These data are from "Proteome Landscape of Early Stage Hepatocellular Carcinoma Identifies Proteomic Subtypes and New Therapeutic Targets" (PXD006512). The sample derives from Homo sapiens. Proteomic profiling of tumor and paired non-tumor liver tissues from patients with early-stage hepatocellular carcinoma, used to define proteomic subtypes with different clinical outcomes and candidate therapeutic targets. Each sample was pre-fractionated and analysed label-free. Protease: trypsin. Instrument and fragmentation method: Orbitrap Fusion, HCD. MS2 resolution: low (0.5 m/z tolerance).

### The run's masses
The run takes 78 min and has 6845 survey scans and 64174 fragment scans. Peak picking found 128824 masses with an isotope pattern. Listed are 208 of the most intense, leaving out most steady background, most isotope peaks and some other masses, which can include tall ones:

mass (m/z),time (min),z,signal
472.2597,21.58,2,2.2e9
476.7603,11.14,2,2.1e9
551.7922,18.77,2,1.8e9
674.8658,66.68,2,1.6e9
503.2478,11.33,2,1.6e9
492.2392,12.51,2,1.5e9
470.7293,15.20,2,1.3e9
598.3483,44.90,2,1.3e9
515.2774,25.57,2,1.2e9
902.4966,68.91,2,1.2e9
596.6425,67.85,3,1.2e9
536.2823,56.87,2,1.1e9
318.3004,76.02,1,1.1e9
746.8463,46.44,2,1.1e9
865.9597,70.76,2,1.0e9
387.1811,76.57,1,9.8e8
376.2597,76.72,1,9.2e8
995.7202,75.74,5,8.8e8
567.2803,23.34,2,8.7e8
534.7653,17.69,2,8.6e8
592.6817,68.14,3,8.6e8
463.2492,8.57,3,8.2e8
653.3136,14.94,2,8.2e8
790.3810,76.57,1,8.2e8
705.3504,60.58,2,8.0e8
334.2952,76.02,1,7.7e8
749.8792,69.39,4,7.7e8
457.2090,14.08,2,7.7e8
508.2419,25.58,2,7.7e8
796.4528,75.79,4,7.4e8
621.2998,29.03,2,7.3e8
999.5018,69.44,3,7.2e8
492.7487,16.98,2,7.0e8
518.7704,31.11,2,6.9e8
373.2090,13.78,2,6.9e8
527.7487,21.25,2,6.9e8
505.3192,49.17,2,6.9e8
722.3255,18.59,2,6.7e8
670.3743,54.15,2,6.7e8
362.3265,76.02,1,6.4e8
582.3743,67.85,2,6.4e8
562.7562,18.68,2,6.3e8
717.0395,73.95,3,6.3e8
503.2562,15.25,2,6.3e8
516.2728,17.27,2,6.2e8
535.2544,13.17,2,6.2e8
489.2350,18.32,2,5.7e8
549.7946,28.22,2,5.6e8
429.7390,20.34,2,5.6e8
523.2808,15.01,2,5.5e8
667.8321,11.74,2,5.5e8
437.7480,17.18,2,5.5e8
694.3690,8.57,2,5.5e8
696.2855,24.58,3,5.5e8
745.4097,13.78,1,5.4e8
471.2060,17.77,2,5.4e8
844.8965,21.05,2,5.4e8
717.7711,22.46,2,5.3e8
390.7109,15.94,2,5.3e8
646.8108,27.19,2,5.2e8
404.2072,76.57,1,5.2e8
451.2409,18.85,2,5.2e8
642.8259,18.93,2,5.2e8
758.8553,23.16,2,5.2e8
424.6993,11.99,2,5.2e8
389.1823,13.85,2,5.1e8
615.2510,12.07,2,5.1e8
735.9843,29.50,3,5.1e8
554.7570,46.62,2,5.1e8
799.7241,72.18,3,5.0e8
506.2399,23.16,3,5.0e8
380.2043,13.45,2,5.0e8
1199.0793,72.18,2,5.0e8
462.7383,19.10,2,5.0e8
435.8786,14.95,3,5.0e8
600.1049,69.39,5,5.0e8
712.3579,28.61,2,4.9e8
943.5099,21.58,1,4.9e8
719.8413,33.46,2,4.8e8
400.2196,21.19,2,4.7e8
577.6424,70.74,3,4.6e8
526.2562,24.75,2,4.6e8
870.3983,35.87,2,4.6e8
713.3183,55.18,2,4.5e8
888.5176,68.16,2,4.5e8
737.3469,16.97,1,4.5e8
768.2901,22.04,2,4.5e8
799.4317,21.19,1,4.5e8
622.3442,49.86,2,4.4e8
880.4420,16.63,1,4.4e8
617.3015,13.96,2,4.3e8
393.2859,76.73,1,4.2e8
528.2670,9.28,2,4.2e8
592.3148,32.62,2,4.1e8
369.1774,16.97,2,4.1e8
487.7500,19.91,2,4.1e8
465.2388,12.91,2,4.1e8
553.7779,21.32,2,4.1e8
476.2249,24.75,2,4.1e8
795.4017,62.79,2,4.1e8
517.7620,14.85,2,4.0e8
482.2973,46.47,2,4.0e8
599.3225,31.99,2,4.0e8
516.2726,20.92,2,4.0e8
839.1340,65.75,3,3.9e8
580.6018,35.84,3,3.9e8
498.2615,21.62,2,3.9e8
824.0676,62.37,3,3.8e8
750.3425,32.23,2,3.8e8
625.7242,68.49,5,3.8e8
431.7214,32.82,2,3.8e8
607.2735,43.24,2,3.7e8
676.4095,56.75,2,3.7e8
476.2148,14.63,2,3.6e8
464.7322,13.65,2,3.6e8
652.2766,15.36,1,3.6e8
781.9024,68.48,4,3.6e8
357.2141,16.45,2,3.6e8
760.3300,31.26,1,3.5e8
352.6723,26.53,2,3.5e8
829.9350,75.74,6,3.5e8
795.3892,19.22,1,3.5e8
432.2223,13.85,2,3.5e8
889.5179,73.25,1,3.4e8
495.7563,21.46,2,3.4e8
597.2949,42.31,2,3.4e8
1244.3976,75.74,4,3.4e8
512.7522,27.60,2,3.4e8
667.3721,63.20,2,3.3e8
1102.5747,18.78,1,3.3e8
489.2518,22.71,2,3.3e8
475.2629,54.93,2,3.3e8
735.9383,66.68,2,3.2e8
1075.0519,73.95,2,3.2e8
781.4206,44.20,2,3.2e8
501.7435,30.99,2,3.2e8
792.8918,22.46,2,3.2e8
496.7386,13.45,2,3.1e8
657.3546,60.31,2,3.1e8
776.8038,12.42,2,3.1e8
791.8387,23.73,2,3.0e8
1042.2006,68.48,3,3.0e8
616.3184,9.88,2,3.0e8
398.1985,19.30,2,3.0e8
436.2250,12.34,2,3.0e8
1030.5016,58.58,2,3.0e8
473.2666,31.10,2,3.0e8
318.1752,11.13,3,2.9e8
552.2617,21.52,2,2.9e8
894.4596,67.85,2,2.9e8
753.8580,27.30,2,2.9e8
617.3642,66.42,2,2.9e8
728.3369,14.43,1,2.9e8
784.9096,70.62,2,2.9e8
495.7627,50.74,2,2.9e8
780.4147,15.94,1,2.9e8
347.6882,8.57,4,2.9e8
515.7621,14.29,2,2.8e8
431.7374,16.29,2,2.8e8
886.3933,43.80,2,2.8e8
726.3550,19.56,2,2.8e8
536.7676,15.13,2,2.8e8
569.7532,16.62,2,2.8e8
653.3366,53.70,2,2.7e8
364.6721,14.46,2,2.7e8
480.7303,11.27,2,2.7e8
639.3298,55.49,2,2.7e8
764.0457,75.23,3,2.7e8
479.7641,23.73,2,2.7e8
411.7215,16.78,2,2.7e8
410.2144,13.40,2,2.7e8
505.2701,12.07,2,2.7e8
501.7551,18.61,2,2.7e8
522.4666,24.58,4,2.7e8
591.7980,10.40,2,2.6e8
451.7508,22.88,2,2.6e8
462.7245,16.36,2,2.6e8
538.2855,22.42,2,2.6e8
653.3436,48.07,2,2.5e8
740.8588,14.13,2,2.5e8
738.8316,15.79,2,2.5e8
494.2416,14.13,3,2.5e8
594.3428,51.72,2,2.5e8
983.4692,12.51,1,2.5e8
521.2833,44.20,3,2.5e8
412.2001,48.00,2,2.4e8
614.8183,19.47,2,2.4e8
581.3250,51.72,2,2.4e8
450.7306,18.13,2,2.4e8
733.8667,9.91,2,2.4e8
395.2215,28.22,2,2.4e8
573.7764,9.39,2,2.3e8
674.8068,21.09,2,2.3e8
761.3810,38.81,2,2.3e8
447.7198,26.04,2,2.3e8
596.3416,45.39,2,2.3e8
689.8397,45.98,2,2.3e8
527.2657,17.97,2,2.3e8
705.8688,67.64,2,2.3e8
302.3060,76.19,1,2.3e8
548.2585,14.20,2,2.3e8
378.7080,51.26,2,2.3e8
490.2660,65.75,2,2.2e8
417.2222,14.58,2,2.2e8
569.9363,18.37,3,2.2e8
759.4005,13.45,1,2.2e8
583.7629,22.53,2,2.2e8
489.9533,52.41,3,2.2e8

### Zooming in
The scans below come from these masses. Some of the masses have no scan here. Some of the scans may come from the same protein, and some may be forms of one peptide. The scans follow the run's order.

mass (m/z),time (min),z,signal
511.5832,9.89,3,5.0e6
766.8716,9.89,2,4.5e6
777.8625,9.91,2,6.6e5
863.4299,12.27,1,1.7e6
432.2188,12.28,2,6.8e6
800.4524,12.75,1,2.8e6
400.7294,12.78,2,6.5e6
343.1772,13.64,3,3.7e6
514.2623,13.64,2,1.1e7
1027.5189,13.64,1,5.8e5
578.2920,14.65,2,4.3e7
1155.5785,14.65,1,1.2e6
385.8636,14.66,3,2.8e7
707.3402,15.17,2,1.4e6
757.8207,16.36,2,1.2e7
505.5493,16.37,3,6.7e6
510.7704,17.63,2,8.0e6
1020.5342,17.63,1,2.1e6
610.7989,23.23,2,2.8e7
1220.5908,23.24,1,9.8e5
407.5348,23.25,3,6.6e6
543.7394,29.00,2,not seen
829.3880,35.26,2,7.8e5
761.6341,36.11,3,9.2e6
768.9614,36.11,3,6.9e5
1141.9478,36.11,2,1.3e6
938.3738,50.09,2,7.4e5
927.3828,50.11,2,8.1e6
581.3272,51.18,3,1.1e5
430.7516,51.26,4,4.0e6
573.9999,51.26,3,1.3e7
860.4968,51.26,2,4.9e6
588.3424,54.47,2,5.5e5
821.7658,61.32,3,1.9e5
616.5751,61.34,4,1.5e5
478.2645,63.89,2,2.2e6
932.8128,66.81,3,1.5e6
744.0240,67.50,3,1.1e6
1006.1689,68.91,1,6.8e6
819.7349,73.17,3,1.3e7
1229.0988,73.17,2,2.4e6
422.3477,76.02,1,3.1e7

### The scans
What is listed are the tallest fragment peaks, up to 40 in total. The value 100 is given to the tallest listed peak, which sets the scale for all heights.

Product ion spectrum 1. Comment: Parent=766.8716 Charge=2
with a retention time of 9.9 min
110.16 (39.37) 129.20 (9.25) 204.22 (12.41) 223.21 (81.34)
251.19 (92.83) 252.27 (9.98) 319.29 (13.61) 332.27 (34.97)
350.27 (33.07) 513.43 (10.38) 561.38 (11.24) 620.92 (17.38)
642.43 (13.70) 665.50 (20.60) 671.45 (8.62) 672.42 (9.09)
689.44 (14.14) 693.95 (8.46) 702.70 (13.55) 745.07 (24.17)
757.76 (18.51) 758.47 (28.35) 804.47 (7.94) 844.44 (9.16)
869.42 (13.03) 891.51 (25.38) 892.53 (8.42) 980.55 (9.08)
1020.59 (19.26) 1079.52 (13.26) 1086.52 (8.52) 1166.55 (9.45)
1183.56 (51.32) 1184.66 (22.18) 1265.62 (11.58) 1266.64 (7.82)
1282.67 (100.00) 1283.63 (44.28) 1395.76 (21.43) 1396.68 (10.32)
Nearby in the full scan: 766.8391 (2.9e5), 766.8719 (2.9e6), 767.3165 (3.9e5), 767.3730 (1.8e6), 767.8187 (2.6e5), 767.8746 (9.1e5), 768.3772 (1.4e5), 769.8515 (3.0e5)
Call: HLVYESDQNKDGK
Confidence: 99%
Not ruled out: -
From: Calumenin (CALU, O43852)
Assigned peaks: [(129.20, "y1-H2O"), (204.22, "y2"), (223.21, "a2"), (251.19, "b2"), (319.29, "y3"), (332.27, "b3-H2O"), (350.27, "b3"), (513.43, "b4"), (561.38, "y5"), (642.43, "b5"), (665.50, "b11 2+"), (671.45, "y6-H2O"), (672.42, "y6-NH3"), (689.44, "y6"), (693.95, "b12 2+"), (757.76, "precursor-H2O 2+"), (804.47, "y7"), (844.44, "b7"), (891.51, "y8"), (892.53, "y8 isotope"), (1020.59, "y9"), (1086.52, "b9"), (1166.55, "y10-NH3"), (1183.56, "y10"), (1184.66, "y10 isotope"), (1265.62, "y11-NH3"), (1266.64, "y11-NH3 isotope"), (1282.67, "y11"), (1283.63, "y11 isotope"), (1395.76, "y12"), (1396.68, "y12 isotope")]

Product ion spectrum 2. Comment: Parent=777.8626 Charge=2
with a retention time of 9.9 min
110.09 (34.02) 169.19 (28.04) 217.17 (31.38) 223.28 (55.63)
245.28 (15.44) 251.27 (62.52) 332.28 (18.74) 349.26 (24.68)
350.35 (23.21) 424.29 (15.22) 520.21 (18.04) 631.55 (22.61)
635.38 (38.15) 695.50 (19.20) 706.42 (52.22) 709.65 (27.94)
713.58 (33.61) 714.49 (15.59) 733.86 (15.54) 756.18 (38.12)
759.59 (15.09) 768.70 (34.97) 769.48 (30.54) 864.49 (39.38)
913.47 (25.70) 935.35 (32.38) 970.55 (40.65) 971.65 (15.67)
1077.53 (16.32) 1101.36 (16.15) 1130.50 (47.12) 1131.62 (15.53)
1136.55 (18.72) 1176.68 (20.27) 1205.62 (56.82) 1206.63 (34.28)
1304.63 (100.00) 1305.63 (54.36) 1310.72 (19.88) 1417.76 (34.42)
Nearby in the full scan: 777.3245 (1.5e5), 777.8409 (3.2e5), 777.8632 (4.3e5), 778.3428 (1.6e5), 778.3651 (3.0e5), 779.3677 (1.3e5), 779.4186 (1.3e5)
Call: HLVYESDQNKDGK with a sodium ion in place of a proton (+21.982 Da); the site is not settled
Confidence: 30%
Not ruled out: something unlisted, 70%
From: Calumenin (CALU, O43852), if the peptide is right
Assigned peaks: [(223.28, "a2"), (251.27, "b2"), (332.28, "b3-H2O"), (350.35, "b3"), (709.65, "y12 2+"), (768.70, "precursor-H2O 2+"), (913.47, "y8"), (1205.62, "y10"), (1206.63, "y10 isotope"), (1304.63, "y11"), (1305.63, "y11 isotope"), (1417.76, "y12")]

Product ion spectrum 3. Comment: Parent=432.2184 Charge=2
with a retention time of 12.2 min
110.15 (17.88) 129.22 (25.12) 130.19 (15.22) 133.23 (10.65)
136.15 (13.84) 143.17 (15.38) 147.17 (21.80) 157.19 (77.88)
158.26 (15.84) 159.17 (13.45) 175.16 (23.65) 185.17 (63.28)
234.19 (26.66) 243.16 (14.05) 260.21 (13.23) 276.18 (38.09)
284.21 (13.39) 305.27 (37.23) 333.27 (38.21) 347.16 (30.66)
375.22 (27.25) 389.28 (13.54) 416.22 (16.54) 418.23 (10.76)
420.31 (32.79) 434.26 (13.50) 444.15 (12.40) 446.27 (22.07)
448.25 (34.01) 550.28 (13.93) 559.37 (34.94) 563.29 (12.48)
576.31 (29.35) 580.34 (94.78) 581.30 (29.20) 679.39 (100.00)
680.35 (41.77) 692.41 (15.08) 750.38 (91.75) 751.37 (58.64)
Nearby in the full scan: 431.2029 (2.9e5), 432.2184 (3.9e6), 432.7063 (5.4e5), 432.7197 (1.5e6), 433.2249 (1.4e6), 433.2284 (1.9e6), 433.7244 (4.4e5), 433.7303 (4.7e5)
Call: LAVC[+57.0215]DASK
Confidence: 99%
Not ruled out: -
From: WD repeat-containing protein 1 (WDR1, O75083)
Assigned peaks: [(129.22, "y1-H2O"), (147.17, "y1"), (157.19, "a2"), (185.17, "b2"), (234.19, "y2"), (284.21, "b3"), (305.27, "y3"), (420.31, "y4"), (559.37, "b5"), (563.29, "y5-NH3"), (580.34, "y5"), (581.30, "y5 isotope"), (679.39, "y6"), (680.35, "y6 isotope"), (750.38, "y7")]

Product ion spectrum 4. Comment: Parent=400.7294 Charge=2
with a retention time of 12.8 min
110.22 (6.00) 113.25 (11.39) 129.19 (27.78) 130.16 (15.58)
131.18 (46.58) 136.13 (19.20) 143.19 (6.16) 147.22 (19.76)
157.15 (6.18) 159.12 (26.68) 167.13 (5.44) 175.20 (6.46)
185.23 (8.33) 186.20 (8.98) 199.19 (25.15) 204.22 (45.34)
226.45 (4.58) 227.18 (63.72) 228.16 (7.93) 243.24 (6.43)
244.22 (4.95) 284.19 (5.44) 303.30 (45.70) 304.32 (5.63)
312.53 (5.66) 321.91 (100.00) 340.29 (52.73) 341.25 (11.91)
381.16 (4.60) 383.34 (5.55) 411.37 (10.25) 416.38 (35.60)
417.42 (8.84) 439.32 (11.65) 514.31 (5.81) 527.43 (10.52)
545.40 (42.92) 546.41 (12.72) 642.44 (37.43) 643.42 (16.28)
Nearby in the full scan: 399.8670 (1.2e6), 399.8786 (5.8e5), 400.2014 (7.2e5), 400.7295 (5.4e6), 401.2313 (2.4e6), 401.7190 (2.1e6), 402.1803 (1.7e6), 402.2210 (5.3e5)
Call: ASPEIVGK
Confidence: 99%
Not ruled out: -
From: Solute carrier organic anion transporter family member 1B1 (SLCO1B1, Q9Y6L6)
Assigned peaks: [(129.19, "y1-H2O"), (131.18, "a2"), (147.22, "y1"), (159.12, "b2"), (186.20, "y2-H2O"), (204.22, "y2"), (303.30, "y3"), (321.91, "y6 2+"), (416.38, "y4"), (417.42, "y4 isotope"), (527.43, "y5-H2O"), (545.40, "y5"), (546.41, "y5 isotope"), (642.44, "y6"), (643.42, "y6 isotope")]

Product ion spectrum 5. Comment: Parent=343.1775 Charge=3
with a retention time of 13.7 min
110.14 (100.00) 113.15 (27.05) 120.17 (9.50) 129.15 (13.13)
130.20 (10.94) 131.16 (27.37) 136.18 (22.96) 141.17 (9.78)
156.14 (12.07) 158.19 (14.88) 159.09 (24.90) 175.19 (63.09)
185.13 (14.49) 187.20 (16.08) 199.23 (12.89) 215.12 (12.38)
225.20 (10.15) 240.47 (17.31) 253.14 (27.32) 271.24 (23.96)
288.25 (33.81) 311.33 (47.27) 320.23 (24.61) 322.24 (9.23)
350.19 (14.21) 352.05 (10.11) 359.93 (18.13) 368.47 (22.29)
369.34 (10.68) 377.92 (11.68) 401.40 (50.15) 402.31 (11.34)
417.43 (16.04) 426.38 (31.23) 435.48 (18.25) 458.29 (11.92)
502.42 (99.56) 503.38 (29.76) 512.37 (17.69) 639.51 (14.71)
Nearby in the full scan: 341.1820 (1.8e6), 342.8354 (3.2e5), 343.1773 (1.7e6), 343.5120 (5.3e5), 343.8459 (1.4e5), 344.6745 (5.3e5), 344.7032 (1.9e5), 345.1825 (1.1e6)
Call: GTDDHTLIR
Confidence: 99%
Not ruled out: -
From: Annexin A5 (ANXA5, P08758)
Assigned peaks: [(110.14, "immonium H"), (131.16, "a2"), (141.17, "b2-H2O"), (158.19, "y1-NH3"), (159.09, "b2"), (175.19, "y1"), (271.24, "y2-NH3"), (288.25, "y2"), (320.23, "y5 2+"), (377.92, "y6 2+"), (401.40, "y3"), (402.31, "y3 isotope"), (435.48, "y7 2+"), (502.42, "y4"), (503.38, "y4 isotope"), (639.51, "y5")]

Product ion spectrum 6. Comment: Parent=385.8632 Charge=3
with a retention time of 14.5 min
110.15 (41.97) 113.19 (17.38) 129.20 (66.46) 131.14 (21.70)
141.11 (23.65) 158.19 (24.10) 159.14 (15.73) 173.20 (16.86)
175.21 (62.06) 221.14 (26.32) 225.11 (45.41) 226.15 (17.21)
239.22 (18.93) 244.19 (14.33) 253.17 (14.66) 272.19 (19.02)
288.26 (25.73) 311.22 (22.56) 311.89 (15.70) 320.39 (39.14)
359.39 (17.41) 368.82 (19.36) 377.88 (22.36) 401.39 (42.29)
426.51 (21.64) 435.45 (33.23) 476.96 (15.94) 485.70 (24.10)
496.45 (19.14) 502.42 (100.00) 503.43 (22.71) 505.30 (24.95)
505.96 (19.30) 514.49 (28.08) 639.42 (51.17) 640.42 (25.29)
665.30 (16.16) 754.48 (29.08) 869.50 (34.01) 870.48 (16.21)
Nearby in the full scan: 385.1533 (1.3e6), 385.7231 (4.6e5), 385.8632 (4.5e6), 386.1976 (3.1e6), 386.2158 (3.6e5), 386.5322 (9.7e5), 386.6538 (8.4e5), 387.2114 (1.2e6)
Against scan 5, this peptide measures about 128.06 Da heavier. Shared peaks include scan 5's y1, y2, y3, y4, y5, y5 2+, y6 2+ and y7 2+.
Call: GAGTDDHTLIR
Confidence: 99%
Not ruled out: -
From: Annexin A5 (ANXA5, P08758)
Assigned peaks: [(110.15, "immonium H"), (129.20, "b2"), (158.19, "a3 or y1-NH3"), (175.21, "y1"), (288.26, "y2"), (311.22, "y5-H2O 2+"), (320.39, "y5 2+"), (368.82, "y6-H2O 2+"), (377.88, "y6 2+"), (401.39, "y3"), (435.45, "y7 2+"), (476.96, "y8-H2O 2+"), (485.70, "y8 2+"), (502.42, "y4"), (503.43, "y4 isotope"), (505.30, "y9-H2O 2+"), (514.49, "y9 2+"), (639.42, "y5"), (640.42, "y5 isotope"), (754.48, "y6"), (869.50, "y7"), (870.48, "y7 isotope")]

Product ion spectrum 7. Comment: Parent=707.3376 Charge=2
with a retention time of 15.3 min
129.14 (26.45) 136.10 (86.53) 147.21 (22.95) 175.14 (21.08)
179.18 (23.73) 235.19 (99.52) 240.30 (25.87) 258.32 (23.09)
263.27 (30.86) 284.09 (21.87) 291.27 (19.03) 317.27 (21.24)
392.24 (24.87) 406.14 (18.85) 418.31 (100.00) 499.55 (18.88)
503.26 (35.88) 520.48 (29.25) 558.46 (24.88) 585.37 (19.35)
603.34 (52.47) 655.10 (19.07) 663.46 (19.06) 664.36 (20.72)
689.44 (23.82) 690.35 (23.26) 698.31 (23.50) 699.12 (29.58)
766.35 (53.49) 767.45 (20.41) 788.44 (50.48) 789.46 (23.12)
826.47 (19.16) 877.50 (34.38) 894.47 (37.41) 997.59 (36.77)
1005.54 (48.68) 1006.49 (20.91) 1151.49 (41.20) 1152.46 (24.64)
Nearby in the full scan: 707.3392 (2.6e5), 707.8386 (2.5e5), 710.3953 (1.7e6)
Call: YVEQQYGQPSSK
Confidence: 99%
Not ruled out: -
From: Solute carrier organic anion transporter family member 1B1 (SLCO1B1, Q9Y6L6)
Assigned peaks: [(129.14, "y1-H2O"), (147.21, "y1"), (235.19, "a2"), (263.27, "b2"), (392.24, "b3"), (418.31, "y4"), (503.26, "b4-NH3"), (520.48, "b4"), (585.37, "y6-H2O"), (603.34, "y6"), (698.31, "precursor-H2O 2+"), (766.35, "y7"), (767.45, "y7 isotope"), (894.47, "y8"), (1151.49, "y10"), (1152.46, "y10 isotope")]

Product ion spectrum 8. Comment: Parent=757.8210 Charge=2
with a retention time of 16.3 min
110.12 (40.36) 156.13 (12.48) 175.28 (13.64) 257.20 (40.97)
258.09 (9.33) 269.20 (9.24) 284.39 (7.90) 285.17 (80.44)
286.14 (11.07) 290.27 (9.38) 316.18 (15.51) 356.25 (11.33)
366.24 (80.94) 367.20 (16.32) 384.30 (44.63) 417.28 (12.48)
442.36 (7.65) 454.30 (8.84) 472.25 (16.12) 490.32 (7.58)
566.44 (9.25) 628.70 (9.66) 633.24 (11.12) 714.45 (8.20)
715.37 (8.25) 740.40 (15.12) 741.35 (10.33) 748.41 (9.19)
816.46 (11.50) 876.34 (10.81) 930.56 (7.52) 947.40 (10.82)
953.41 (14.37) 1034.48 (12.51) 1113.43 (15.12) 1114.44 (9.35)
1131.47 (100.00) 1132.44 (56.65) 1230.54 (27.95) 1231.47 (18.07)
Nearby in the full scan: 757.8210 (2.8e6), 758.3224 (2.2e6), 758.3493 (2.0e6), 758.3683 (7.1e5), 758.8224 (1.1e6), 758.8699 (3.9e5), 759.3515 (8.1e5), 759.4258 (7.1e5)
Call: HFVPSAGADSETHC[+57.0215]
Confidence: 99%
Not ruled out: -
From: Solute carrier organic anion transporter family member 1B1 (SLCO1B1, Q9Y6L6)
Assigned peaks: [(257.20, "a2"), (285.17, "b2"), (316.18, "y2"), (356.25, "a3"), (366.24, "b3-H2O"), (367.20, "b3-H2O isotope"), (384.30, "b3"), (417.28, "y3"), (566.44, "y11 2+"), (633.24, "y5"), (748.41, "y6"), (876.34, "y8"), (947.40, "y9"), (1034.48, "y10"), (1113.43, "y11-H2O"), (1114.44, "y11-H2O isotope"), (1131.47, "y11"), (1132.44, "y11 isotope"), (1230.54, "y12"), (1231.47, "y12 isotope")]

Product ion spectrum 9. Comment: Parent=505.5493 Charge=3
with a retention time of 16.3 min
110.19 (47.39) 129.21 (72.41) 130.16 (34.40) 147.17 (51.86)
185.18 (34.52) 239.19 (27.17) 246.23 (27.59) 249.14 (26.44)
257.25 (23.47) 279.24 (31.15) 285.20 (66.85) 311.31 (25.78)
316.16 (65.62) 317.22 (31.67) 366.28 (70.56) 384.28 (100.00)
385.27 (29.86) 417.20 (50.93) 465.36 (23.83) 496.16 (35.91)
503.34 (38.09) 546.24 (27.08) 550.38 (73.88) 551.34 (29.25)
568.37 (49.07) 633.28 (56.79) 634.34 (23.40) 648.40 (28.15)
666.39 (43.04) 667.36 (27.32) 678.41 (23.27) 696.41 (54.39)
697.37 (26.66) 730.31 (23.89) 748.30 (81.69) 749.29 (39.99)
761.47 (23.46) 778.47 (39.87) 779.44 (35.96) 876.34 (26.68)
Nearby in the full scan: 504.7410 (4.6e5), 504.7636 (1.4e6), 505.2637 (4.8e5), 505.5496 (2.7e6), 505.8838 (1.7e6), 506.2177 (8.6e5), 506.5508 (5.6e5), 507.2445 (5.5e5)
The same neutral mass as scan 8, in a different charge state and at about the same time. The peaks in common include scan 8's b2, y2, y3, y5, y6 and y8.
Call: HFVPSAGADSETHC[+57.0215]
Confidence: 99%
Not ruled out: -
From: Solute carrier organic anion transporter family member 1B1 (SLCO1B1, Q9Y6L6)
Assigned peaks: [(110.19, "immonium H"), (257.25, "a2"), (285.20, "b2"), (316.16, "y2"), (366.28, "b3-H2O"), (384.28, "b3 or b8 2+"), (417.20, "y3"), (465.36, "y9-H2O 2+"), (546.24, "y4"), (568.37, "b5"), (633.28, "y5"), (634.34, "y5 isotope"), (678.41, "b7-H2O"), (696.41, "b7"), (697.37, "b7 isotope"), (730.31, "y6-H2O"), (748.30, "y6"), (749.29, "y6 isotope"), (876.34, "y8")]

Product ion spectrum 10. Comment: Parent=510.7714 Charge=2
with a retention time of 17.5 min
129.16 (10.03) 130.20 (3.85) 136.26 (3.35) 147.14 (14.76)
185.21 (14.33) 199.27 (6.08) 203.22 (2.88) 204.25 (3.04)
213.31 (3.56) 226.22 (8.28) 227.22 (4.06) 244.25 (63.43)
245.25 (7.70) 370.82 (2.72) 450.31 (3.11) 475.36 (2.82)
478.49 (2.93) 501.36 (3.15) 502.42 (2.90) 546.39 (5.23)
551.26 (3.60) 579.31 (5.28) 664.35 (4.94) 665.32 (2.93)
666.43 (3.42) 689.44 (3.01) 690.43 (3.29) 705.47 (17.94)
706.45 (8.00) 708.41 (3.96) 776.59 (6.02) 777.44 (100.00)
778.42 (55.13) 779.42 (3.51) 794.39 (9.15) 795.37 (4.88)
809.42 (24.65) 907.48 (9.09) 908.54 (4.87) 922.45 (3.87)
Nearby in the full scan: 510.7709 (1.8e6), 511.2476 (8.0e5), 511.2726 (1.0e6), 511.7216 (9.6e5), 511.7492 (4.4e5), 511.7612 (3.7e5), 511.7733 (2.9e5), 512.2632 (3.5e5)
Call: ILQEGVDPK plus a sodium ion in place of a proton (+21.982 Da), site not determined
Confidence: 90%
Not ruled out: -
From: Trifunctional enzyme subunit alpha, mitochondrial (HADHA, P40939)
Assigned peaks: [(129.16, "y1-H2O"), (147.14, "y1"), (199.27, "a2"), (226.22, "y2-H2O"), (244.25, "y2"), (546.39, "b5-NH3"), (666.43, "y6"), (777.44, "b7"), (778.42, "b7 isotope"), (794.39, "y7"), (795.37, "y7 isotope"), (907.48, "y8"), (908.54, "y8 isotope")]

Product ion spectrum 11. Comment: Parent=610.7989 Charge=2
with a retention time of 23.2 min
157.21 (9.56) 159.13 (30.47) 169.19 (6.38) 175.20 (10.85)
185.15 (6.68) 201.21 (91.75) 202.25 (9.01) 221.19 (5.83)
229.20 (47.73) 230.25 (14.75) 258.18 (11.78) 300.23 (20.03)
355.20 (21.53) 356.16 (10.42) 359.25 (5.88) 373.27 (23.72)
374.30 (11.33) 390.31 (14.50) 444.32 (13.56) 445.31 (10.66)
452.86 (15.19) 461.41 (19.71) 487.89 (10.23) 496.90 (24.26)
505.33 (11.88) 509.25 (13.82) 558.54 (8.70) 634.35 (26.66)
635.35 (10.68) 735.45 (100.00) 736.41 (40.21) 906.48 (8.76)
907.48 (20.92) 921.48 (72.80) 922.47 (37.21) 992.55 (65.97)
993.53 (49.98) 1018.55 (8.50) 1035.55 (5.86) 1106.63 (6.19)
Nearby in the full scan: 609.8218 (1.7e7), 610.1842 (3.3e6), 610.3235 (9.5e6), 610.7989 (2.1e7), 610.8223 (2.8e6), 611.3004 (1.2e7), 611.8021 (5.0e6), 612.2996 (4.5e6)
Call: DIAWTEDSKR
Confidence: 99%
Not ruled out: -
From: WD repeat-containing protein 1 (WDR1, O75083)
Assigned peaks: [(157.21, "y1-H2O"), (159.13, "immonium W"), (175.20, "y1"), (201.21, "a2"), (229.20, "b2"), (300.23, "b3"), (359.25, "y6-H2O 2+"), (373.27, "y3-NH3"), (390.31, "y3"), (461.41, "y7 2+"), (487.89, "y8-H2O 2+"), (496.90, "y8 2+"), (505.33, "y4"), (634.35, "y5"), (635.35, "y5 isotope"), (735.45, "y6"), (736.41, "y6 isotope"), (921.48, "y7"), (922.47, "y7 isotope"), (992.55, "y8"), (993.53, "y8 isotope"), (1018.55, "a9")]

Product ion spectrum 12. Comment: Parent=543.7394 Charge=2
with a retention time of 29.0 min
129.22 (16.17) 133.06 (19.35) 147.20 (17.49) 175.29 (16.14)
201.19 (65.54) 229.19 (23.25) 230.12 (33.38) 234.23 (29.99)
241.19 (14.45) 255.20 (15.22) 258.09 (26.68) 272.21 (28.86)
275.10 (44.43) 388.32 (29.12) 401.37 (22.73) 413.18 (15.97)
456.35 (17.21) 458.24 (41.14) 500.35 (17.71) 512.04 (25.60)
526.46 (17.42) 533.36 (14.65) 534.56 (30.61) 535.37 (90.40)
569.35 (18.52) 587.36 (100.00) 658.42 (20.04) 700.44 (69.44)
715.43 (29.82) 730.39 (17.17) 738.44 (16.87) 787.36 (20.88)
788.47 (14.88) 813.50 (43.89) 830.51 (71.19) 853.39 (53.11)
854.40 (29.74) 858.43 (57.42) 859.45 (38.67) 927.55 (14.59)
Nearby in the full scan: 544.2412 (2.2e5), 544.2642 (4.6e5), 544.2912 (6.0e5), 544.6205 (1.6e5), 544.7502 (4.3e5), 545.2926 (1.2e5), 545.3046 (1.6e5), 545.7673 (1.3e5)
Against scan 11, the neutral mass is about 134.12 Da lighter. Shared peaks include scan 11's b2. Shifted by that mass: that scan's y5 to 500.35 (y4 here), y7 to 787.36 (y6 here), y8 to 858.43 (y7 here).
Call: DIAWTEDSK and a sodium ion in place of a proton (+21.982 Da), position not fixed by the fragments
Confidence: 90%
Not ruled out: -
From: WD repeat-containing protein 1 (WDR1, O75083)
Assigned peaks: [(129.22, "y1-H2O"), (147.20, "y1"), (201.19, "a2"), (229.19, "b2"), (234.23, "y2"), (272.21, "a3"), (500.35, "y4"), (534.56, "precursor-H2O 2+"), (569.35, "b5-H2O"), (587.36, "b5"), (787.36, "y6"), (853.39, "b7"), (854.40, "b7 isotope"), (858.43, "y7"), (859.45, "y7 isotope")]

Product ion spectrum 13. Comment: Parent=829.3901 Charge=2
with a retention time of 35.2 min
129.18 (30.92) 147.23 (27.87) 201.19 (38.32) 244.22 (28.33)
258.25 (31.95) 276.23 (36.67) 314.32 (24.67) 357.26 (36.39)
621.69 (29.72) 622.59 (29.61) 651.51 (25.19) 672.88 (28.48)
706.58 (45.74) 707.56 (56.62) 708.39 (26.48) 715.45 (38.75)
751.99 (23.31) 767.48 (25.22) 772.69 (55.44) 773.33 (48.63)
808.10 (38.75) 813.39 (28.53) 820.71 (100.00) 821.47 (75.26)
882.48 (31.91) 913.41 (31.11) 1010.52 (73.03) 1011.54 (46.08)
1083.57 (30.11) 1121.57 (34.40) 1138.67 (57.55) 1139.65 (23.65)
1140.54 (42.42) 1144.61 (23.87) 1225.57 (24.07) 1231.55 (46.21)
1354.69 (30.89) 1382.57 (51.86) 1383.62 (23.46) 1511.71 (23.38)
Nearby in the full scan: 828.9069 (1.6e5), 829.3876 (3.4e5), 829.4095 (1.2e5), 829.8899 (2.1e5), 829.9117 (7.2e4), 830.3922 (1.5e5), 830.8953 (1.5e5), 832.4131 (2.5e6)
Call: IDQYQGADAVGLEEK with a sodium ion in place of a proton (+21.982 Da); the site is not settled
Confidence: 90%
Not ruled out: -
From: Thioredoxin-like protein 1 (TXNL1, O43396)
Assigned peaks: [(129.18, "y1-H2O"), (147.23, "y1"), (201.19, "a2"), (258.25, "y2-H2O"), (276.23, "y2"), (357.26, "b3"), (651.51, "y12 2+"), (715.45, "y13 2+"), (773.33, "y14 2+"), (820.71, "precursor-H2O 2+"), (882.48, "y8"), (913.41, "b8"), (1010.52, "y10"), (1011.54, "y10 isotope"), (1083.57, "b10"), (1121.57, "y11-NH3"), (1138.67, "y11"), (1139.65, "y11 isotope"), (1140.54, "b11"), (1225.57, "a12"), (1382.57, "b13"), (1383.62, "b13 isotope"), (1511.71, "b14")]

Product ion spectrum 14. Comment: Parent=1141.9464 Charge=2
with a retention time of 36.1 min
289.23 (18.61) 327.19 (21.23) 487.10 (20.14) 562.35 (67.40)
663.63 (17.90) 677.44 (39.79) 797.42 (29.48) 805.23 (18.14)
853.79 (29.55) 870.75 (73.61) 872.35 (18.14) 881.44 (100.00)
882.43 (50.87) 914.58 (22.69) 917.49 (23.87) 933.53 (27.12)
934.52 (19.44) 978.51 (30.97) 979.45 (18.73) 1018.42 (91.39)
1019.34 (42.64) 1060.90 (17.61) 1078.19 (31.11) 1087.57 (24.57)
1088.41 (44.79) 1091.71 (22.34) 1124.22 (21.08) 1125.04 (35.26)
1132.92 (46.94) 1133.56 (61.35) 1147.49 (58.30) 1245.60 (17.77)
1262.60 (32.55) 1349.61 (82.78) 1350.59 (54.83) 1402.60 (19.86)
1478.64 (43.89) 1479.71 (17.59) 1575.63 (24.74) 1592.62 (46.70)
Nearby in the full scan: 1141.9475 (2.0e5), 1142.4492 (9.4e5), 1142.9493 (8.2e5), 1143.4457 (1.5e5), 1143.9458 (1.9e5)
Call: AGC[+57.0215]EC[+57.0215]LNESDEHGFDNC[+57.0215]LR
Confidence: 99%
Not ruled out: -
From: Thioredoxin-like protein 1 (TXNL1, O43396)
Assigned peaks: [(289.23, "b3"), (562.35, "y4"), (677.44, "y5"), (805.23, "b7"), (853.79, "y14 2+"), (881.44, "y7"), (882.43, "y7 isotope"), (917.49, "b8-NH3"), (933.53, "y15 2+"), (1018.42, "y8"), (1019.34, "y8 isotope"), (1078.19, "y17 2+"), (1132.92, "precursor-H2O 2+"), (1147.49, "y9"), (1245.60, "y10-NH3"), (1262.60, "y10"), (1349.61, "y11"), (1350.59, "y11 isotope"), (1402.60, "b12"), (1478.64, "y12"), (1479.71, "y12 isotope"), (1575.63, "y13-NH3"), (1592.62, "y13")]

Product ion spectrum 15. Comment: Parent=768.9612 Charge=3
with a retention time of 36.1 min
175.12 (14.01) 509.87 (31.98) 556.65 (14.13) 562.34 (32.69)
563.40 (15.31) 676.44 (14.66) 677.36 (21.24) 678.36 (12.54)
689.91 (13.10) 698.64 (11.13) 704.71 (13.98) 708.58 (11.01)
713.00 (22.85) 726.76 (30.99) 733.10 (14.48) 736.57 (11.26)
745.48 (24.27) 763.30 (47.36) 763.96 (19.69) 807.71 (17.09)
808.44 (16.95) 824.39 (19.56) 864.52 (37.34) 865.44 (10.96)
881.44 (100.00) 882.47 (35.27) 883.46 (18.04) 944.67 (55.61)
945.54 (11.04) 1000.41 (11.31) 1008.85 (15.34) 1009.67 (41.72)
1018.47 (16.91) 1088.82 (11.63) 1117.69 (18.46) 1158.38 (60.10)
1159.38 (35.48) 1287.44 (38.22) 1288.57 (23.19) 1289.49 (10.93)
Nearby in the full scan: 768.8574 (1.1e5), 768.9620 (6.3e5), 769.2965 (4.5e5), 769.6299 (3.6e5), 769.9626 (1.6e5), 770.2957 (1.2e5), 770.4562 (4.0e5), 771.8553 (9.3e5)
Against scan 14, the neutral mass is about 21.98 Da heavier. The peaks in common include scan 14's y4, y5, y7 and y8. Shifted by that mass, divided by the ion's charge: scan 14's y14 2+ to 864.52, y15 2+ to 944.67, y17 2+ to 1088.82.
Call: AGC[+57.0215]EC[+57.0215]LNESDEHGFDNC[+57.0215]LR and a sodium ion in place of a proton (+21.982 Da), position not fixed by the fragments
Confidence: 90%
Not ruled out: -
From: Thioredoxin-like protein 1 (TXNL1, O43396)
Assigned peaks: [(175.12, "y1"), (509.87, "y8 2+"), (562.34, "y4"), (563.40, "y4 isotope"), (677.36, "y5"), (713.00, "b12 2+"), (726.76, "y17 3+"), (745.48, "y18 3+"), (763.30, "precursor-H2O 3+"), (807.71, "y13 2+"), (824.39, "y6"), (864.52, "y14 2+"), (881.44, "y7"), (882.47, "y7 isotope"), (944.67, "y15 2+"), (1008.85, "y16 2+"), (1009.67, "b17 2+"), (1018.47, "y8"), (1088.82, "y17 2+"), (1117.69, "y18 2+"), (1158.38, "b10"), (1159.38, "b10 isotope"), (1287.44, "b11"), (1288.57, "b11 isotope")]

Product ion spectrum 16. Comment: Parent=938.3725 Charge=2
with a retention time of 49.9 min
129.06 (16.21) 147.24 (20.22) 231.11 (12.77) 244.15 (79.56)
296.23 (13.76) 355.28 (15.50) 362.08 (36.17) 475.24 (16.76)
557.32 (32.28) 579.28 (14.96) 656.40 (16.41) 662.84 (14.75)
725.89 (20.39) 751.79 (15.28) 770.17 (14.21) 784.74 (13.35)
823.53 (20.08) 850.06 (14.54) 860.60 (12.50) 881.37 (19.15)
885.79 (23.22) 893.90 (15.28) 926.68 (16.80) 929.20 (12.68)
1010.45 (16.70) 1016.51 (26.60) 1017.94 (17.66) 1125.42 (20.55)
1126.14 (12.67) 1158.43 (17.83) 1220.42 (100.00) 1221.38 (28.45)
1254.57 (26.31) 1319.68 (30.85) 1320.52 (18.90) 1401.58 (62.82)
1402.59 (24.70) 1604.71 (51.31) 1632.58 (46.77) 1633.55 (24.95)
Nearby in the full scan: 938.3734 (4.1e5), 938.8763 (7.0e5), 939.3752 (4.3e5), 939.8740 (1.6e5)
Call: DDMIFEDC[+57.0215]GDVPSEPK with a sodium ion in place of a proton (+21.982 Da) (unlocalised)
Confidence: 90%
Not ruled out: -
From: Sodium/potassium-transporting ATPase subunit beta-1 (ATP1B1, P05026)
Assigned peaks: [(129.06, "y1-H2O"), (147.24, "y1"), (231.11, "b2"), (244.15, "y2"), (355.28, "y3-H2O"), (362.08, "b3"), (475.24, "b4"), (557.32, "y5"), (656.40, "y6"), (823.53, "y14 2+"), (929.20, "precursor-H2O 2+"), (1010.45, "y9"), (1125.42, "y10"), (1220.42, "b10"), (1221.38, "b10 isotope"), (1254.57, "y11"), (1401.58, "y12"), (1402.59, "y12 isotope"), (1632.58, "b14"), (1633.55, "b14 isotope")]

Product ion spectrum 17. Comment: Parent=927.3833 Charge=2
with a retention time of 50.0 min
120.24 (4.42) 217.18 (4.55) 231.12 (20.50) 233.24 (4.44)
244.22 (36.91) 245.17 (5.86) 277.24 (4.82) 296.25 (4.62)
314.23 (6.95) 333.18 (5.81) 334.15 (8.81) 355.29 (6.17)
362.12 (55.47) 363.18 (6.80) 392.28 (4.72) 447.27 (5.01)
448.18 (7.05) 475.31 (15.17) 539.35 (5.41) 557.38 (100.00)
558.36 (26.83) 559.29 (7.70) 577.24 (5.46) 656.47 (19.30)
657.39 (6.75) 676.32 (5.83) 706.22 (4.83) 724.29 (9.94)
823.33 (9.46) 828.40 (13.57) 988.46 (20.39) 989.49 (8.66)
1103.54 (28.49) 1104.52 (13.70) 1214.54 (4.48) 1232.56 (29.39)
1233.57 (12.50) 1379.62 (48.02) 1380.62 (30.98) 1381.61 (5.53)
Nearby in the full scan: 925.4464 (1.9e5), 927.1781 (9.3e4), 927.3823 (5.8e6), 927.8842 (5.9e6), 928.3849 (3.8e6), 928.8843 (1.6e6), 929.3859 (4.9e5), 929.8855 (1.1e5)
Against scan 16, this peptide measures about 21.98 Da lighter. Shared peaks include that scan's b2, b3, b4, y2, y5 and y6. Shifted by that mass: that scan's y9 to 988.46, y10 to 1103.54, y11 to 1232.56, y12 to 1379.62.
Call: DDMIFEDC[+57.0215]GDVPSEPK
Confidence: 99%
Not ruled out: -
From: Sodium/potassium-transporting ATPase subunit beta-1 (ATP1B1, P05026)
Assigned peaks: [(120.24, "immonium F"), (231.12, "b2"), (244.22, "y2"), (334.15, "a3"), (355.29, "y3-H2O"), (362.12, "b3"), (363.18, "b3 isotope"), (447.27, "a4"), (475.31, "b4"), (539.35, "y5-H2O"), (557.38, "y5"), (558.36, "y5 isotope"), (656.47, "y6"), (657.39, "y6 isotope"), (828.40, "y8"), (988.46, "y9"), (989.49, "y9 isotope"), (1103.54, "y10"), (1104.52, "y10 isotope"), (1214.54, "y11-H2O"), (1232.56, "y11"), (1233.57, "y11 isotope"), (1379.62, "y12"), (1380.62, "y12 isotope")]

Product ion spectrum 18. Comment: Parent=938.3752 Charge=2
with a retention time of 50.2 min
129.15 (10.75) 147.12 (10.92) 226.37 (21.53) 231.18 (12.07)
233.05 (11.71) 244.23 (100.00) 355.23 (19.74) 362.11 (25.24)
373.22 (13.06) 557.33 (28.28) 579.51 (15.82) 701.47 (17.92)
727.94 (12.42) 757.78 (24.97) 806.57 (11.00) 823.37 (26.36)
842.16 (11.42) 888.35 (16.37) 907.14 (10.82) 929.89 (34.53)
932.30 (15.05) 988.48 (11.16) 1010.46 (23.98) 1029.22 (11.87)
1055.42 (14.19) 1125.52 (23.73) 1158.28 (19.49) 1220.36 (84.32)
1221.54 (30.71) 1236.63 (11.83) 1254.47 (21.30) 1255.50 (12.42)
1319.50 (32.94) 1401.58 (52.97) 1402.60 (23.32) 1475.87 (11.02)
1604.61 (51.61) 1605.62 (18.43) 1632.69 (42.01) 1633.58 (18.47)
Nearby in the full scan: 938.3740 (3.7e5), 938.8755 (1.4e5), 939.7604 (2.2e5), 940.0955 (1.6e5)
Same precursor as scan 16 and at about the same time. A modification may sit on another residue here, which would move the fragments between the two sites. The peaks in common include scan 16's b14, y1, y2, y5, y10, y11, y12 and y14 2+.
Call: DDMIFEDC[+57.0215]GDVPSEPK plus a sodium ion in place of a proton (+21.982 Da), site not determined
Confidence: 90%
Not ruled out: -
From: Sodium/potassium-transporting ATPase subunit beta-1 (ATP1B1, P05026)
Assigned peaks: [(129.15, "y1-H2O"), (147.12, "y1"), (231.18, "b2"), (244.23, "y2"), (355.23, "y3-H2O"), (362.11, "b3"), (373.22, "y3"), (557.33, "y5"), (701.47, "y12 2+"), (757.78, "y13 2+"), (823.37, "y14 2+"), (888.35, "b7"), (988.48, "y9"), (1125.52, "y10"), (1220.36, "b10"), (1221.54, "b10 isotope"), (1254.47, "y11"), (1255.50, "y11 isotope"), (1319.50, "b11"), (1401.58, "y12"), (1402.60, "y12 isotope"), (1604.61, "a14"), (1632.69, "b14"), (1633.58, "b14 isotope")]

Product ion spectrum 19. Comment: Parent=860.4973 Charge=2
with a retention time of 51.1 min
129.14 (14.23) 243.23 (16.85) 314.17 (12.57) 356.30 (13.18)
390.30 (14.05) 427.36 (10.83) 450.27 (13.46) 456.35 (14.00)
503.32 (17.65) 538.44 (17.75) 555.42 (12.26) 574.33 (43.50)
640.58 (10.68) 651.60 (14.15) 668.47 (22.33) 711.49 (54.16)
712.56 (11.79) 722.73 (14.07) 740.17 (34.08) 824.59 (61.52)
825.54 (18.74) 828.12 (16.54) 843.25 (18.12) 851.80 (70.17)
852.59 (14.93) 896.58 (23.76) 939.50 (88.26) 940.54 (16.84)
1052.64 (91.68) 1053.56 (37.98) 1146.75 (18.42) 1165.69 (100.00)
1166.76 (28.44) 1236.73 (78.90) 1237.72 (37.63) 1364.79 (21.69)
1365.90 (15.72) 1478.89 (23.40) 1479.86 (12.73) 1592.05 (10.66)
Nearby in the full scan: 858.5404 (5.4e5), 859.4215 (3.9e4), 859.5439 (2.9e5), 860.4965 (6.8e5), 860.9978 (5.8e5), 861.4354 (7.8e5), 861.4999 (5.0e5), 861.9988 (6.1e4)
Call: KLNQALLDLHALGSAR
Confidence: 99%
Not ruled out: -
From: Ferritin light chain (FTL, P02792)
Assigned peaks: [(356.30, "b3"), (390.30, "y4"), (456.35, "a4"), (503.32, "y5"), (538.44, "b5-NH3"), (555.42, "b5"), (574.33, "y6"), (640.58, "a6"), (668.47, "b6"), (711.49, "y7"), (712.56, "y7 isotope"), (740.17, "y14 2+"), (824.59, "y8"), (825.54, "y8 isotope"), (851.80, "precursor-H2O 2+"), (896.58, "b8"), (939.50, "y9"), (940.54, "y9 isotope"), (1052.64, "y10"), (1053.56, "y10 isotope"), (1146.75, "b10"), (1165.69, "y11"), (1166.76, "y11 isotope"), (1236.73, "y12"), (1237.72, "y12 isotope"), (1364.79, "y13"), (1365.90, "y13 isotope"), (1478.89, "y14"), (1479.86, "y14 isotope"), (1592.05, "y15")]

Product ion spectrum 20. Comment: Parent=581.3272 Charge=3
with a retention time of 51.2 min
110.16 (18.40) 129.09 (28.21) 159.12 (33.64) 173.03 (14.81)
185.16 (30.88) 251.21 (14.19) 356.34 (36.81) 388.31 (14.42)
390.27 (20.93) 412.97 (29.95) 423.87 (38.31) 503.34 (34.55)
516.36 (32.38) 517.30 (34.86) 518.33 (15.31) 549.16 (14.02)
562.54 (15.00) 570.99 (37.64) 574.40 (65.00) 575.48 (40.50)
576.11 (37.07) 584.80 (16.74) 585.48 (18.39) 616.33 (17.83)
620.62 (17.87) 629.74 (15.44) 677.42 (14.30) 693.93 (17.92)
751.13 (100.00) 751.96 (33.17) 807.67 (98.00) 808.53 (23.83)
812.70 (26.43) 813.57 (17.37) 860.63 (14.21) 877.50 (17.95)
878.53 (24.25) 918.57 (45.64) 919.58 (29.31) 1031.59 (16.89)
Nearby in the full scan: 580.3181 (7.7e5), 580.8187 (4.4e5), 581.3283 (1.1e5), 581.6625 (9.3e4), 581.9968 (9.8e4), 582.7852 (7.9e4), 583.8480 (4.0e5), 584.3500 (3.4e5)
Against scan 19, the neutral mass is about 21.98 Da heavier. The peaks in common include that scan's y4, y5 and y6. Shifted by that mass, divided by the ion's charge: scan 19's b8 to 918.57, y14 2+ to 751.13.
Call: KLNQALLDLHALGSAR with a sodium ion in place of a proton (+21.982 Da); the site is not settled
Confidence: 90%
Not ruled out: -
From: Ferritin light chain (FTL, P02792)
Assigned peaks: [(110.16, "immonium H"), (356.34, "b3 or y7 2+"), (390.27, "y4"), (412.97, "y8 2+"), (503.34, "y5"), (516.36, "b9 2+"), (574.40, "y6"), (584.80, "b10 2+"), (620.62, "b11 2+"), (629.74, "y12 2+"), (693.93, "y13 2+"), (751.13, "y14 2+"), (807.67, "y15 2+"), (918.57, "b8"), (919.58, "b8 isotope"), (1031.59, "b9")]

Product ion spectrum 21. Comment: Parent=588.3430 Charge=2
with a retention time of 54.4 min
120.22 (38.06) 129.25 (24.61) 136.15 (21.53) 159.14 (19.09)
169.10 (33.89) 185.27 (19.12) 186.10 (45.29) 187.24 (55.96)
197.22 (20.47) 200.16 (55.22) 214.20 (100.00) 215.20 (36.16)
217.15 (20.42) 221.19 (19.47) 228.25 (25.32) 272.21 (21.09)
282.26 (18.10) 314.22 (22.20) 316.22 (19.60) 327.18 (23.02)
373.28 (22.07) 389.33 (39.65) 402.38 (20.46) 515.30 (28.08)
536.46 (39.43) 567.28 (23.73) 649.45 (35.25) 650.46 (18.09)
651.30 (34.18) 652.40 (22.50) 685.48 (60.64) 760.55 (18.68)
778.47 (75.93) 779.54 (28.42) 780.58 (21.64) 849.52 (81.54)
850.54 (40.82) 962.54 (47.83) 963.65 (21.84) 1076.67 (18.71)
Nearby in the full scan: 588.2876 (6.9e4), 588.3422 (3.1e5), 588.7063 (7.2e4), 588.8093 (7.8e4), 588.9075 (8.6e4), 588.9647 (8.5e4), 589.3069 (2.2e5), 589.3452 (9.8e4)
Call: VNLAELFK[+57.0215]GK
Confidence: 70%
Not ruled out: something unlisted, 30%
From: Peroxiredoxin-5, mitochondrial (PRDX5, P30044), if the peptide is right
Assigned peaks: [(120.22, "immonium F"), (186.10, "a2 or y2-H2O"), (197.22, "b2-NH3"), (214.20, "b2"), (327.18, "b3"), (389.33, "y3"), (515.30, "b9 2+"), (536.46, "y4"), (649.45, "y5"), (650.46, "y5 isotope"), (760.55, "y6-H2O"), (778.47, "y6"), (779.54, "y6 isotope"), (849.52, "y7"), (850.54, "y7 isotope"), (962.54, "y8"), (963.65, "y8 isotope"), (1076.67, "y9")]

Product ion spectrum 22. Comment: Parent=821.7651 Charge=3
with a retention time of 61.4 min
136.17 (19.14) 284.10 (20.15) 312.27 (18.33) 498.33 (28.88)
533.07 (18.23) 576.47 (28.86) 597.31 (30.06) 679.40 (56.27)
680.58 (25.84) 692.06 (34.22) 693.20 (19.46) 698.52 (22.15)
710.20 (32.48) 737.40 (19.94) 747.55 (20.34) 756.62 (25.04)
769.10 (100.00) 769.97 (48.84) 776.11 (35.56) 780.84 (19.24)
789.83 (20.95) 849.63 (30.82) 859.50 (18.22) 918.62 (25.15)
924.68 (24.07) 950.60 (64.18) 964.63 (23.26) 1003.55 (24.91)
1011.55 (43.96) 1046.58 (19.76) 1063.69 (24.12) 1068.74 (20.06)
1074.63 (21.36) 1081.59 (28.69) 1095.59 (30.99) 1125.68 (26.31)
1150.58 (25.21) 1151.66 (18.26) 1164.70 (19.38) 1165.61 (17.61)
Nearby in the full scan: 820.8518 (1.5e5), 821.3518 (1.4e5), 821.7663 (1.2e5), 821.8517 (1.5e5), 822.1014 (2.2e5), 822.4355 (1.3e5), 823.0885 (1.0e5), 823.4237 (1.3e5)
Call: NVHFVLNQESMTLTGLPNHLAK
Confidence: 99%
Not ruled out: -
From: E3 ubiquitin-protein ligase DTX3L (DTX3L, Q8TDB6)
Assigned peaks: [(498.33, "b4"), (597.31, "b5"), (679.40, "y6"), (680.58, "y6 isotope"), (692.06, "y13 2+"), (747.55, "y14-H2O 2+"), (756.62, "y14 2+"), (849.63, "y8"), (950.60, "y9"), (1046.58, "y10-NH3"), (1063.69, "y10"), (1081.59, "b9"), (1125.68, "y20 2+"), (1164.70, "y11"), (1165.61, "y11 isotope")]

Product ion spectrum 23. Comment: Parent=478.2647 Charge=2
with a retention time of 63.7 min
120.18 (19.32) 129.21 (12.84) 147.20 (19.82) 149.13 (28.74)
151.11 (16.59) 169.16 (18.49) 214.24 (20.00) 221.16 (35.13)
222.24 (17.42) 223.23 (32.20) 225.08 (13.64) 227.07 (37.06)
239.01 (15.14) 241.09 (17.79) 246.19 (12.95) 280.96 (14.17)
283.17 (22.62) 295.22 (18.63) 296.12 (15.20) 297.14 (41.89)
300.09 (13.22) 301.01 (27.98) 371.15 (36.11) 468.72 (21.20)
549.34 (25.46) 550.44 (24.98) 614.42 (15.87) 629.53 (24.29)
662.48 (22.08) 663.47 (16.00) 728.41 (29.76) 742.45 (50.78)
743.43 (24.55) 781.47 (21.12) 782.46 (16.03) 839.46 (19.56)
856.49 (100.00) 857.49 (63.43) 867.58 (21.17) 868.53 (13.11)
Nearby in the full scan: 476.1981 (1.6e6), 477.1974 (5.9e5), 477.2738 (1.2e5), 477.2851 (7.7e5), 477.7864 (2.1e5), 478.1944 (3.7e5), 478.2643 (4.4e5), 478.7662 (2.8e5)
Call: VNLAELFK with a sodium ion in place of a proton (+21.982 Da) (unlocalised)
Confidence: 90%
Not ruled out: -
From: Peroxiredoxin-5, mitochondrial (PRDX5, P30044)
Assigned peaks: [(120.18, "immonium F"), (129.21, "y1-H2O"), (147.20, "y1"), (214.24, "b2"), (549.34, "b5"), (629.53, "y5"), (662.48, "b6"), (742.45, "y6"), (743.43, "y6 isotope"), (781.47, "a7"), (839.46, "y7-NH3"), (856.49, "y7"), (857.49, "y7 isotope")]

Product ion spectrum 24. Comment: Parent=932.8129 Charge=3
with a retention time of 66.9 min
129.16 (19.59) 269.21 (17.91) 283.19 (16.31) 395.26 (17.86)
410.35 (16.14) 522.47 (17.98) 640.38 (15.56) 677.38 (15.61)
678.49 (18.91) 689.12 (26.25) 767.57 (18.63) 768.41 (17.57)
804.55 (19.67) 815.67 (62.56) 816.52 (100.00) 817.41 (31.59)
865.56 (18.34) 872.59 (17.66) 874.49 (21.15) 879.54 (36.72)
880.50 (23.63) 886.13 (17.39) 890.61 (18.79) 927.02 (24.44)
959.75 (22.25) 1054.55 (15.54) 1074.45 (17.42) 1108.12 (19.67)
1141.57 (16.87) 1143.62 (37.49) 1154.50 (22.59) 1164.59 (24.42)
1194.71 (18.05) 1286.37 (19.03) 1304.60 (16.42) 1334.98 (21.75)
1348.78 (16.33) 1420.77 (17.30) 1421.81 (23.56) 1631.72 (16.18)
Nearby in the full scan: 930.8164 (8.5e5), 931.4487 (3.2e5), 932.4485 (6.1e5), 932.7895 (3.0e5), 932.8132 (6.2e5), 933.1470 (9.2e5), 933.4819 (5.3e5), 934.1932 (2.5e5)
Call: KPALTAIEGTAHGEPC[+57.0215]HFPFLFLDK
Confidence: 90%
Not ruled out: -
From: Protein sel-1 homolog 1 (SEL1L, Q9UBV2)
Assigned peaks: [(129.16, "y1-H2O"), (269.21, "a3"), (410.35, "b4"), (522.47, "y4"), (640.38, "b18 3+"), (677.38, "b7-H2O"), (678.49, "b7-NH3"), (689.12, "b14 2+"), (872.59, "y14 2+"), (879.54, "y7"), (880.50, "y7 isotope"), (886.13, "b17 2+"), (927.02, "precursor-H2O 3+"), (959.75, "b18 2+"), (1108.12, "y19 2+"), (1143.62, "y20 2+"), (1286.37, "y23 2+"), (1334.98, "y24 2+"), (1420.77, "y11")]

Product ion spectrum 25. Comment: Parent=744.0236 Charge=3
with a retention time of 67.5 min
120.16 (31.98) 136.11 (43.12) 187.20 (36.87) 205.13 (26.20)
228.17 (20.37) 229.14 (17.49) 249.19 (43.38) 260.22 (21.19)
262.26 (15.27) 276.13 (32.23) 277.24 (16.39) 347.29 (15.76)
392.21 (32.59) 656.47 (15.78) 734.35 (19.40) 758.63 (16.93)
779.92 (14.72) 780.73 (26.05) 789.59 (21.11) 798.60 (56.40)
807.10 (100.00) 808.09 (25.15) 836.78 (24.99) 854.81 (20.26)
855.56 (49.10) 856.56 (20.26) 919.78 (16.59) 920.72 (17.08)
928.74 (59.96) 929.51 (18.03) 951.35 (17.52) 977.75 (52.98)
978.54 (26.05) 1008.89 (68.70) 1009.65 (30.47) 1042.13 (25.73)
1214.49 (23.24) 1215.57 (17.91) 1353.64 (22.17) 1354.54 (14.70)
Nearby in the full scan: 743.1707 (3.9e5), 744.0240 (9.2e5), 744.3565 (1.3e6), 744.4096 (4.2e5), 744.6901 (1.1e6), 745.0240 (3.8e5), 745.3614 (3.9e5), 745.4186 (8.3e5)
Call: FGAVFLWDSGSSVGEITGHNK plus a sodium ion in place of a proton (+21.982 Da), site not determined
Confidence: 40%
Not ruled out: something unlisted, 60%
From: WD repeat-containing protein 1 (WDR1, O75083), if the peptide is right
Assigned peaks: [(120.16, "immonium F"), (187.20, "b2-H2O"), (205.13, "b2"), (228.17, "y4 2+"), (276.13, "b3"), (347.29, "a4"), (789.59, "y15-H2O 2+"), (798.60, "y7 or y15 2+"), (854.81, "y16 2+"), (855.56, "y8"), (856.56, "y8 isotope"), (919.78, "y17-H2O 2+"), (928.74, "y17 2+"), (977.75, "y18 2+"), (1042.13, "y20 2+")]

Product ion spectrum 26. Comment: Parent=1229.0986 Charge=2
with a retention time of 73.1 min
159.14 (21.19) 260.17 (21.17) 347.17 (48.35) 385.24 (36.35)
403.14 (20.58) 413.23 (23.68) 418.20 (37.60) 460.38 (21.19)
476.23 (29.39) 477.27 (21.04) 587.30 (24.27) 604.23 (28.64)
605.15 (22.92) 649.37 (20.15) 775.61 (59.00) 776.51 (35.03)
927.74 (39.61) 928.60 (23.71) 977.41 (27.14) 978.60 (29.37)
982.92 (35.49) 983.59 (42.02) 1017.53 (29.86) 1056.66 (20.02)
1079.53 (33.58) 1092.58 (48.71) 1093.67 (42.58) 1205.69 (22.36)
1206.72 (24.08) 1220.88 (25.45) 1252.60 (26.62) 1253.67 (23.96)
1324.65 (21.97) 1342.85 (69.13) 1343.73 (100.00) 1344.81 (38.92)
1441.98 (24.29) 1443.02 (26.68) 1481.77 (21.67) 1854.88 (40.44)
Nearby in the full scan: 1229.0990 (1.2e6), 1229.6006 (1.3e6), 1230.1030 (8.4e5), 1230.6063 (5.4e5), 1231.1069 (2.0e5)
Call: WC[+57.0215]EQPEWVHIDTTPFASLLK
Confidence: 99%
Not ruled out: -
From: Glucose-6-phosphatase catalytic subunit 1 (G6PC1, P35575)
Assigned peaks: [(260.17, "y2"), (347.17, "b2"), (460.38, "y4"), (476.23, "b3"), (587.30, "b4-NH3"), (604.23, "b4"), (775.61, "y7"), (776.51, "y7 isotope"), (927.74, "y16 2+"), (977.41, "y9"), (1092.58, "y10"), (1093.67, "y10 isotope"), (1205.69, "y11"), (1252.60, "b9"), (1253.67, "b9 isotope"), (1324.65, "y12-H2O"), (1342.85, "y12"), (1441.98, "y13"), (1443.02, "y13 isotope")]

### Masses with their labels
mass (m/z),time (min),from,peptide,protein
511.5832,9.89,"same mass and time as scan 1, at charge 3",HLVYESDQNKDGK,CALU
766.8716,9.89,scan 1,HLVYESDQNKDGK,CALU
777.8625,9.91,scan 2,"HLVYESDQNKDGK plus a sodium ion in place of a proton (+21.982 Da), site not determined (only a guess)","CALU, if the peptide is right"
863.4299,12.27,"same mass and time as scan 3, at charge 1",LAVC[+57.0215]DASK,WDR1
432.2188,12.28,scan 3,LAVC[+57.0215]DASK,WDR1
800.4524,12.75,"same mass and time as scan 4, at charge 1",ASPEIVGK,SLCO1B1
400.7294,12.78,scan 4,ASPEIVGK,SLCO1B1
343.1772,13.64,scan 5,GTDDHTLIR,ANXA5
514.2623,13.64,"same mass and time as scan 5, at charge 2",GTDDHTLIR,ANXA5
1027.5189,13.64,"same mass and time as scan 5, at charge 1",GTDDHTLIR,ANXA5
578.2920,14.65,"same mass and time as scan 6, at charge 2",GAGTDDHTLIR,ANXA5
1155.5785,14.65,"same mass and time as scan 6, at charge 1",GAGTDDHTLIR,ANXA5
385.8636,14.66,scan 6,GAGTDDHTLIR,ANXA5
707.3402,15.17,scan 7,YVEQQYGQPSSK,SLCO1B1
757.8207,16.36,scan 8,HFVPSAGADSETHC[+57.0215],SLCO1B1
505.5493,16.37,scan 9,HFVPSAGADSETHC[+57.0215],SLCO1B1
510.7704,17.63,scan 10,"ILQEGVDPK plus a sodium ion in place of a proton (+21.982 Da), site not determined",HADHA
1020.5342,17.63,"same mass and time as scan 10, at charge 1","ILQEGVDPK, carrying a sodium ion in place of a proton (+21.982 Da) at an undetermined site",HADHA
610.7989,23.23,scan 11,DIAWTEDSKR,WDR1
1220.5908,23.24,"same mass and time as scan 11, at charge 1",DIAWTEDSKR,WDR1
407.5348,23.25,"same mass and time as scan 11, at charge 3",DIAWTEDSKR,WDR1
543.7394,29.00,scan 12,"DIAWTEDSK, carrying a sodium ion in place of a proton (+21.982 Da) at an undetermined site",WDR1
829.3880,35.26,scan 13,"IDQYQGADAVGLEEK and a sodium ion in place of a proton (+21.982 Da), position not fixed by the fragments",TXNL1
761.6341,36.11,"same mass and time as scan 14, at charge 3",AGC[+57.0215]EC[+57.0215]LNESDEHGFDNC[+57.0215]LR,TXNL1
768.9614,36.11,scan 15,AGC[+57.0215]EC[+57.0215]LNESDEHGFDNC[+57.0215]LR + a sodium ion in place of a proton (+21.982 Da) (site open),TXNL1
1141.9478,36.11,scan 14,AGC[+57.0215]EC[+57.0215]LNESDEHGFDNC[+57.0215]LR,TXNL1
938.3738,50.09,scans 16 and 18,"DDMIFEDC[+57.0215]GDVPSEPK, carrying a sodium ion in place of a proton (+21.982 Da) at an undetermined site",ATP1B1
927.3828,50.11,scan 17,DDMIFEDC[+57.0215]GDVPSEPK,ATP1B1
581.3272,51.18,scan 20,KLNQALLDLHALGSAR + a sodium ion in place of a proton (+21.982 Da) (site open),FTL
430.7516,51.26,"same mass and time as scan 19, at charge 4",KLNQALLDLHALGSAR,FTL
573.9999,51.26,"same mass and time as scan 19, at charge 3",KLNQALLDLHALGSAR,FTL
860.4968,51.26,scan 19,KLNQALLDLHALGSAR,FTL
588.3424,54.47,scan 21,VNLAELFK[+57.0215]GK (uncertain),"PRDX5, if the peptide is right"
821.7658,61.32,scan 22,NVHFVLNQESMTLTGLPNHLAK,DTX3L
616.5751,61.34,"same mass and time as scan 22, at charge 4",NVHFVLNQESMTLTGLPNHLAK,DTX3L
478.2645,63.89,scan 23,VNLAELFK with a sodium ion in place of a proton (+21.982 Da); the site is not settled,PRDX5
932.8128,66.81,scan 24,KPALTAIEGTAHGEPC[+57.0215]HFPFLFLDK,SEL1L
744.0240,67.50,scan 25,FGAVFLWDSGSSVGEITGHNK with a sodium ion in place of a proton (+21.982 Da) (unlocalised) (only a guess),"WDR1, if the peptide is right"
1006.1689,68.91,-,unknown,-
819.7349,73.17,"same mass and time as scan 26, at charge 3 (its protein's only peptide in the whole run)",WC[+57.0215]EQPEWVHIDTTPFASLLK,G6PC1 (rests on one peptide)
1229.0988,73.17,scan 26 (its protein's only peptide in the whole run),WC[+57.0215]EQPEWVHIDTTPFASLLK,G6PC1 (rests on one peptide)
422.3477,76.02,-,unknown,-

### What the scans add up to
- Scans 3, 11 and 12: 3 peptides of WD repeat-containing protein 1 (WDR1, O75083). These scans cover residues 107-116 and 504-511 of its 606 residues. Scan 25 may belong here too.
- Scans 4, 7, 8 and 9: 3 peptides of Solute carrier organic anion transporter family member 1B1 (SLCO1B1, Q9Y6L6). These scans cover residues 153-160, 362-373 and 678-691 of its 691 residues.
- Scans 5 and 6: 2 peptides of Annexin A5 (ANXA5, P08758). These scans cover residues 261-271 of its 320 residues.
- Scans 13, 14 and 15: 2 peptides of Thioredoxin-like protein 1 (TXNL1, O43396). These scans cover residues 88-102 and 133-151 of its 289 residues.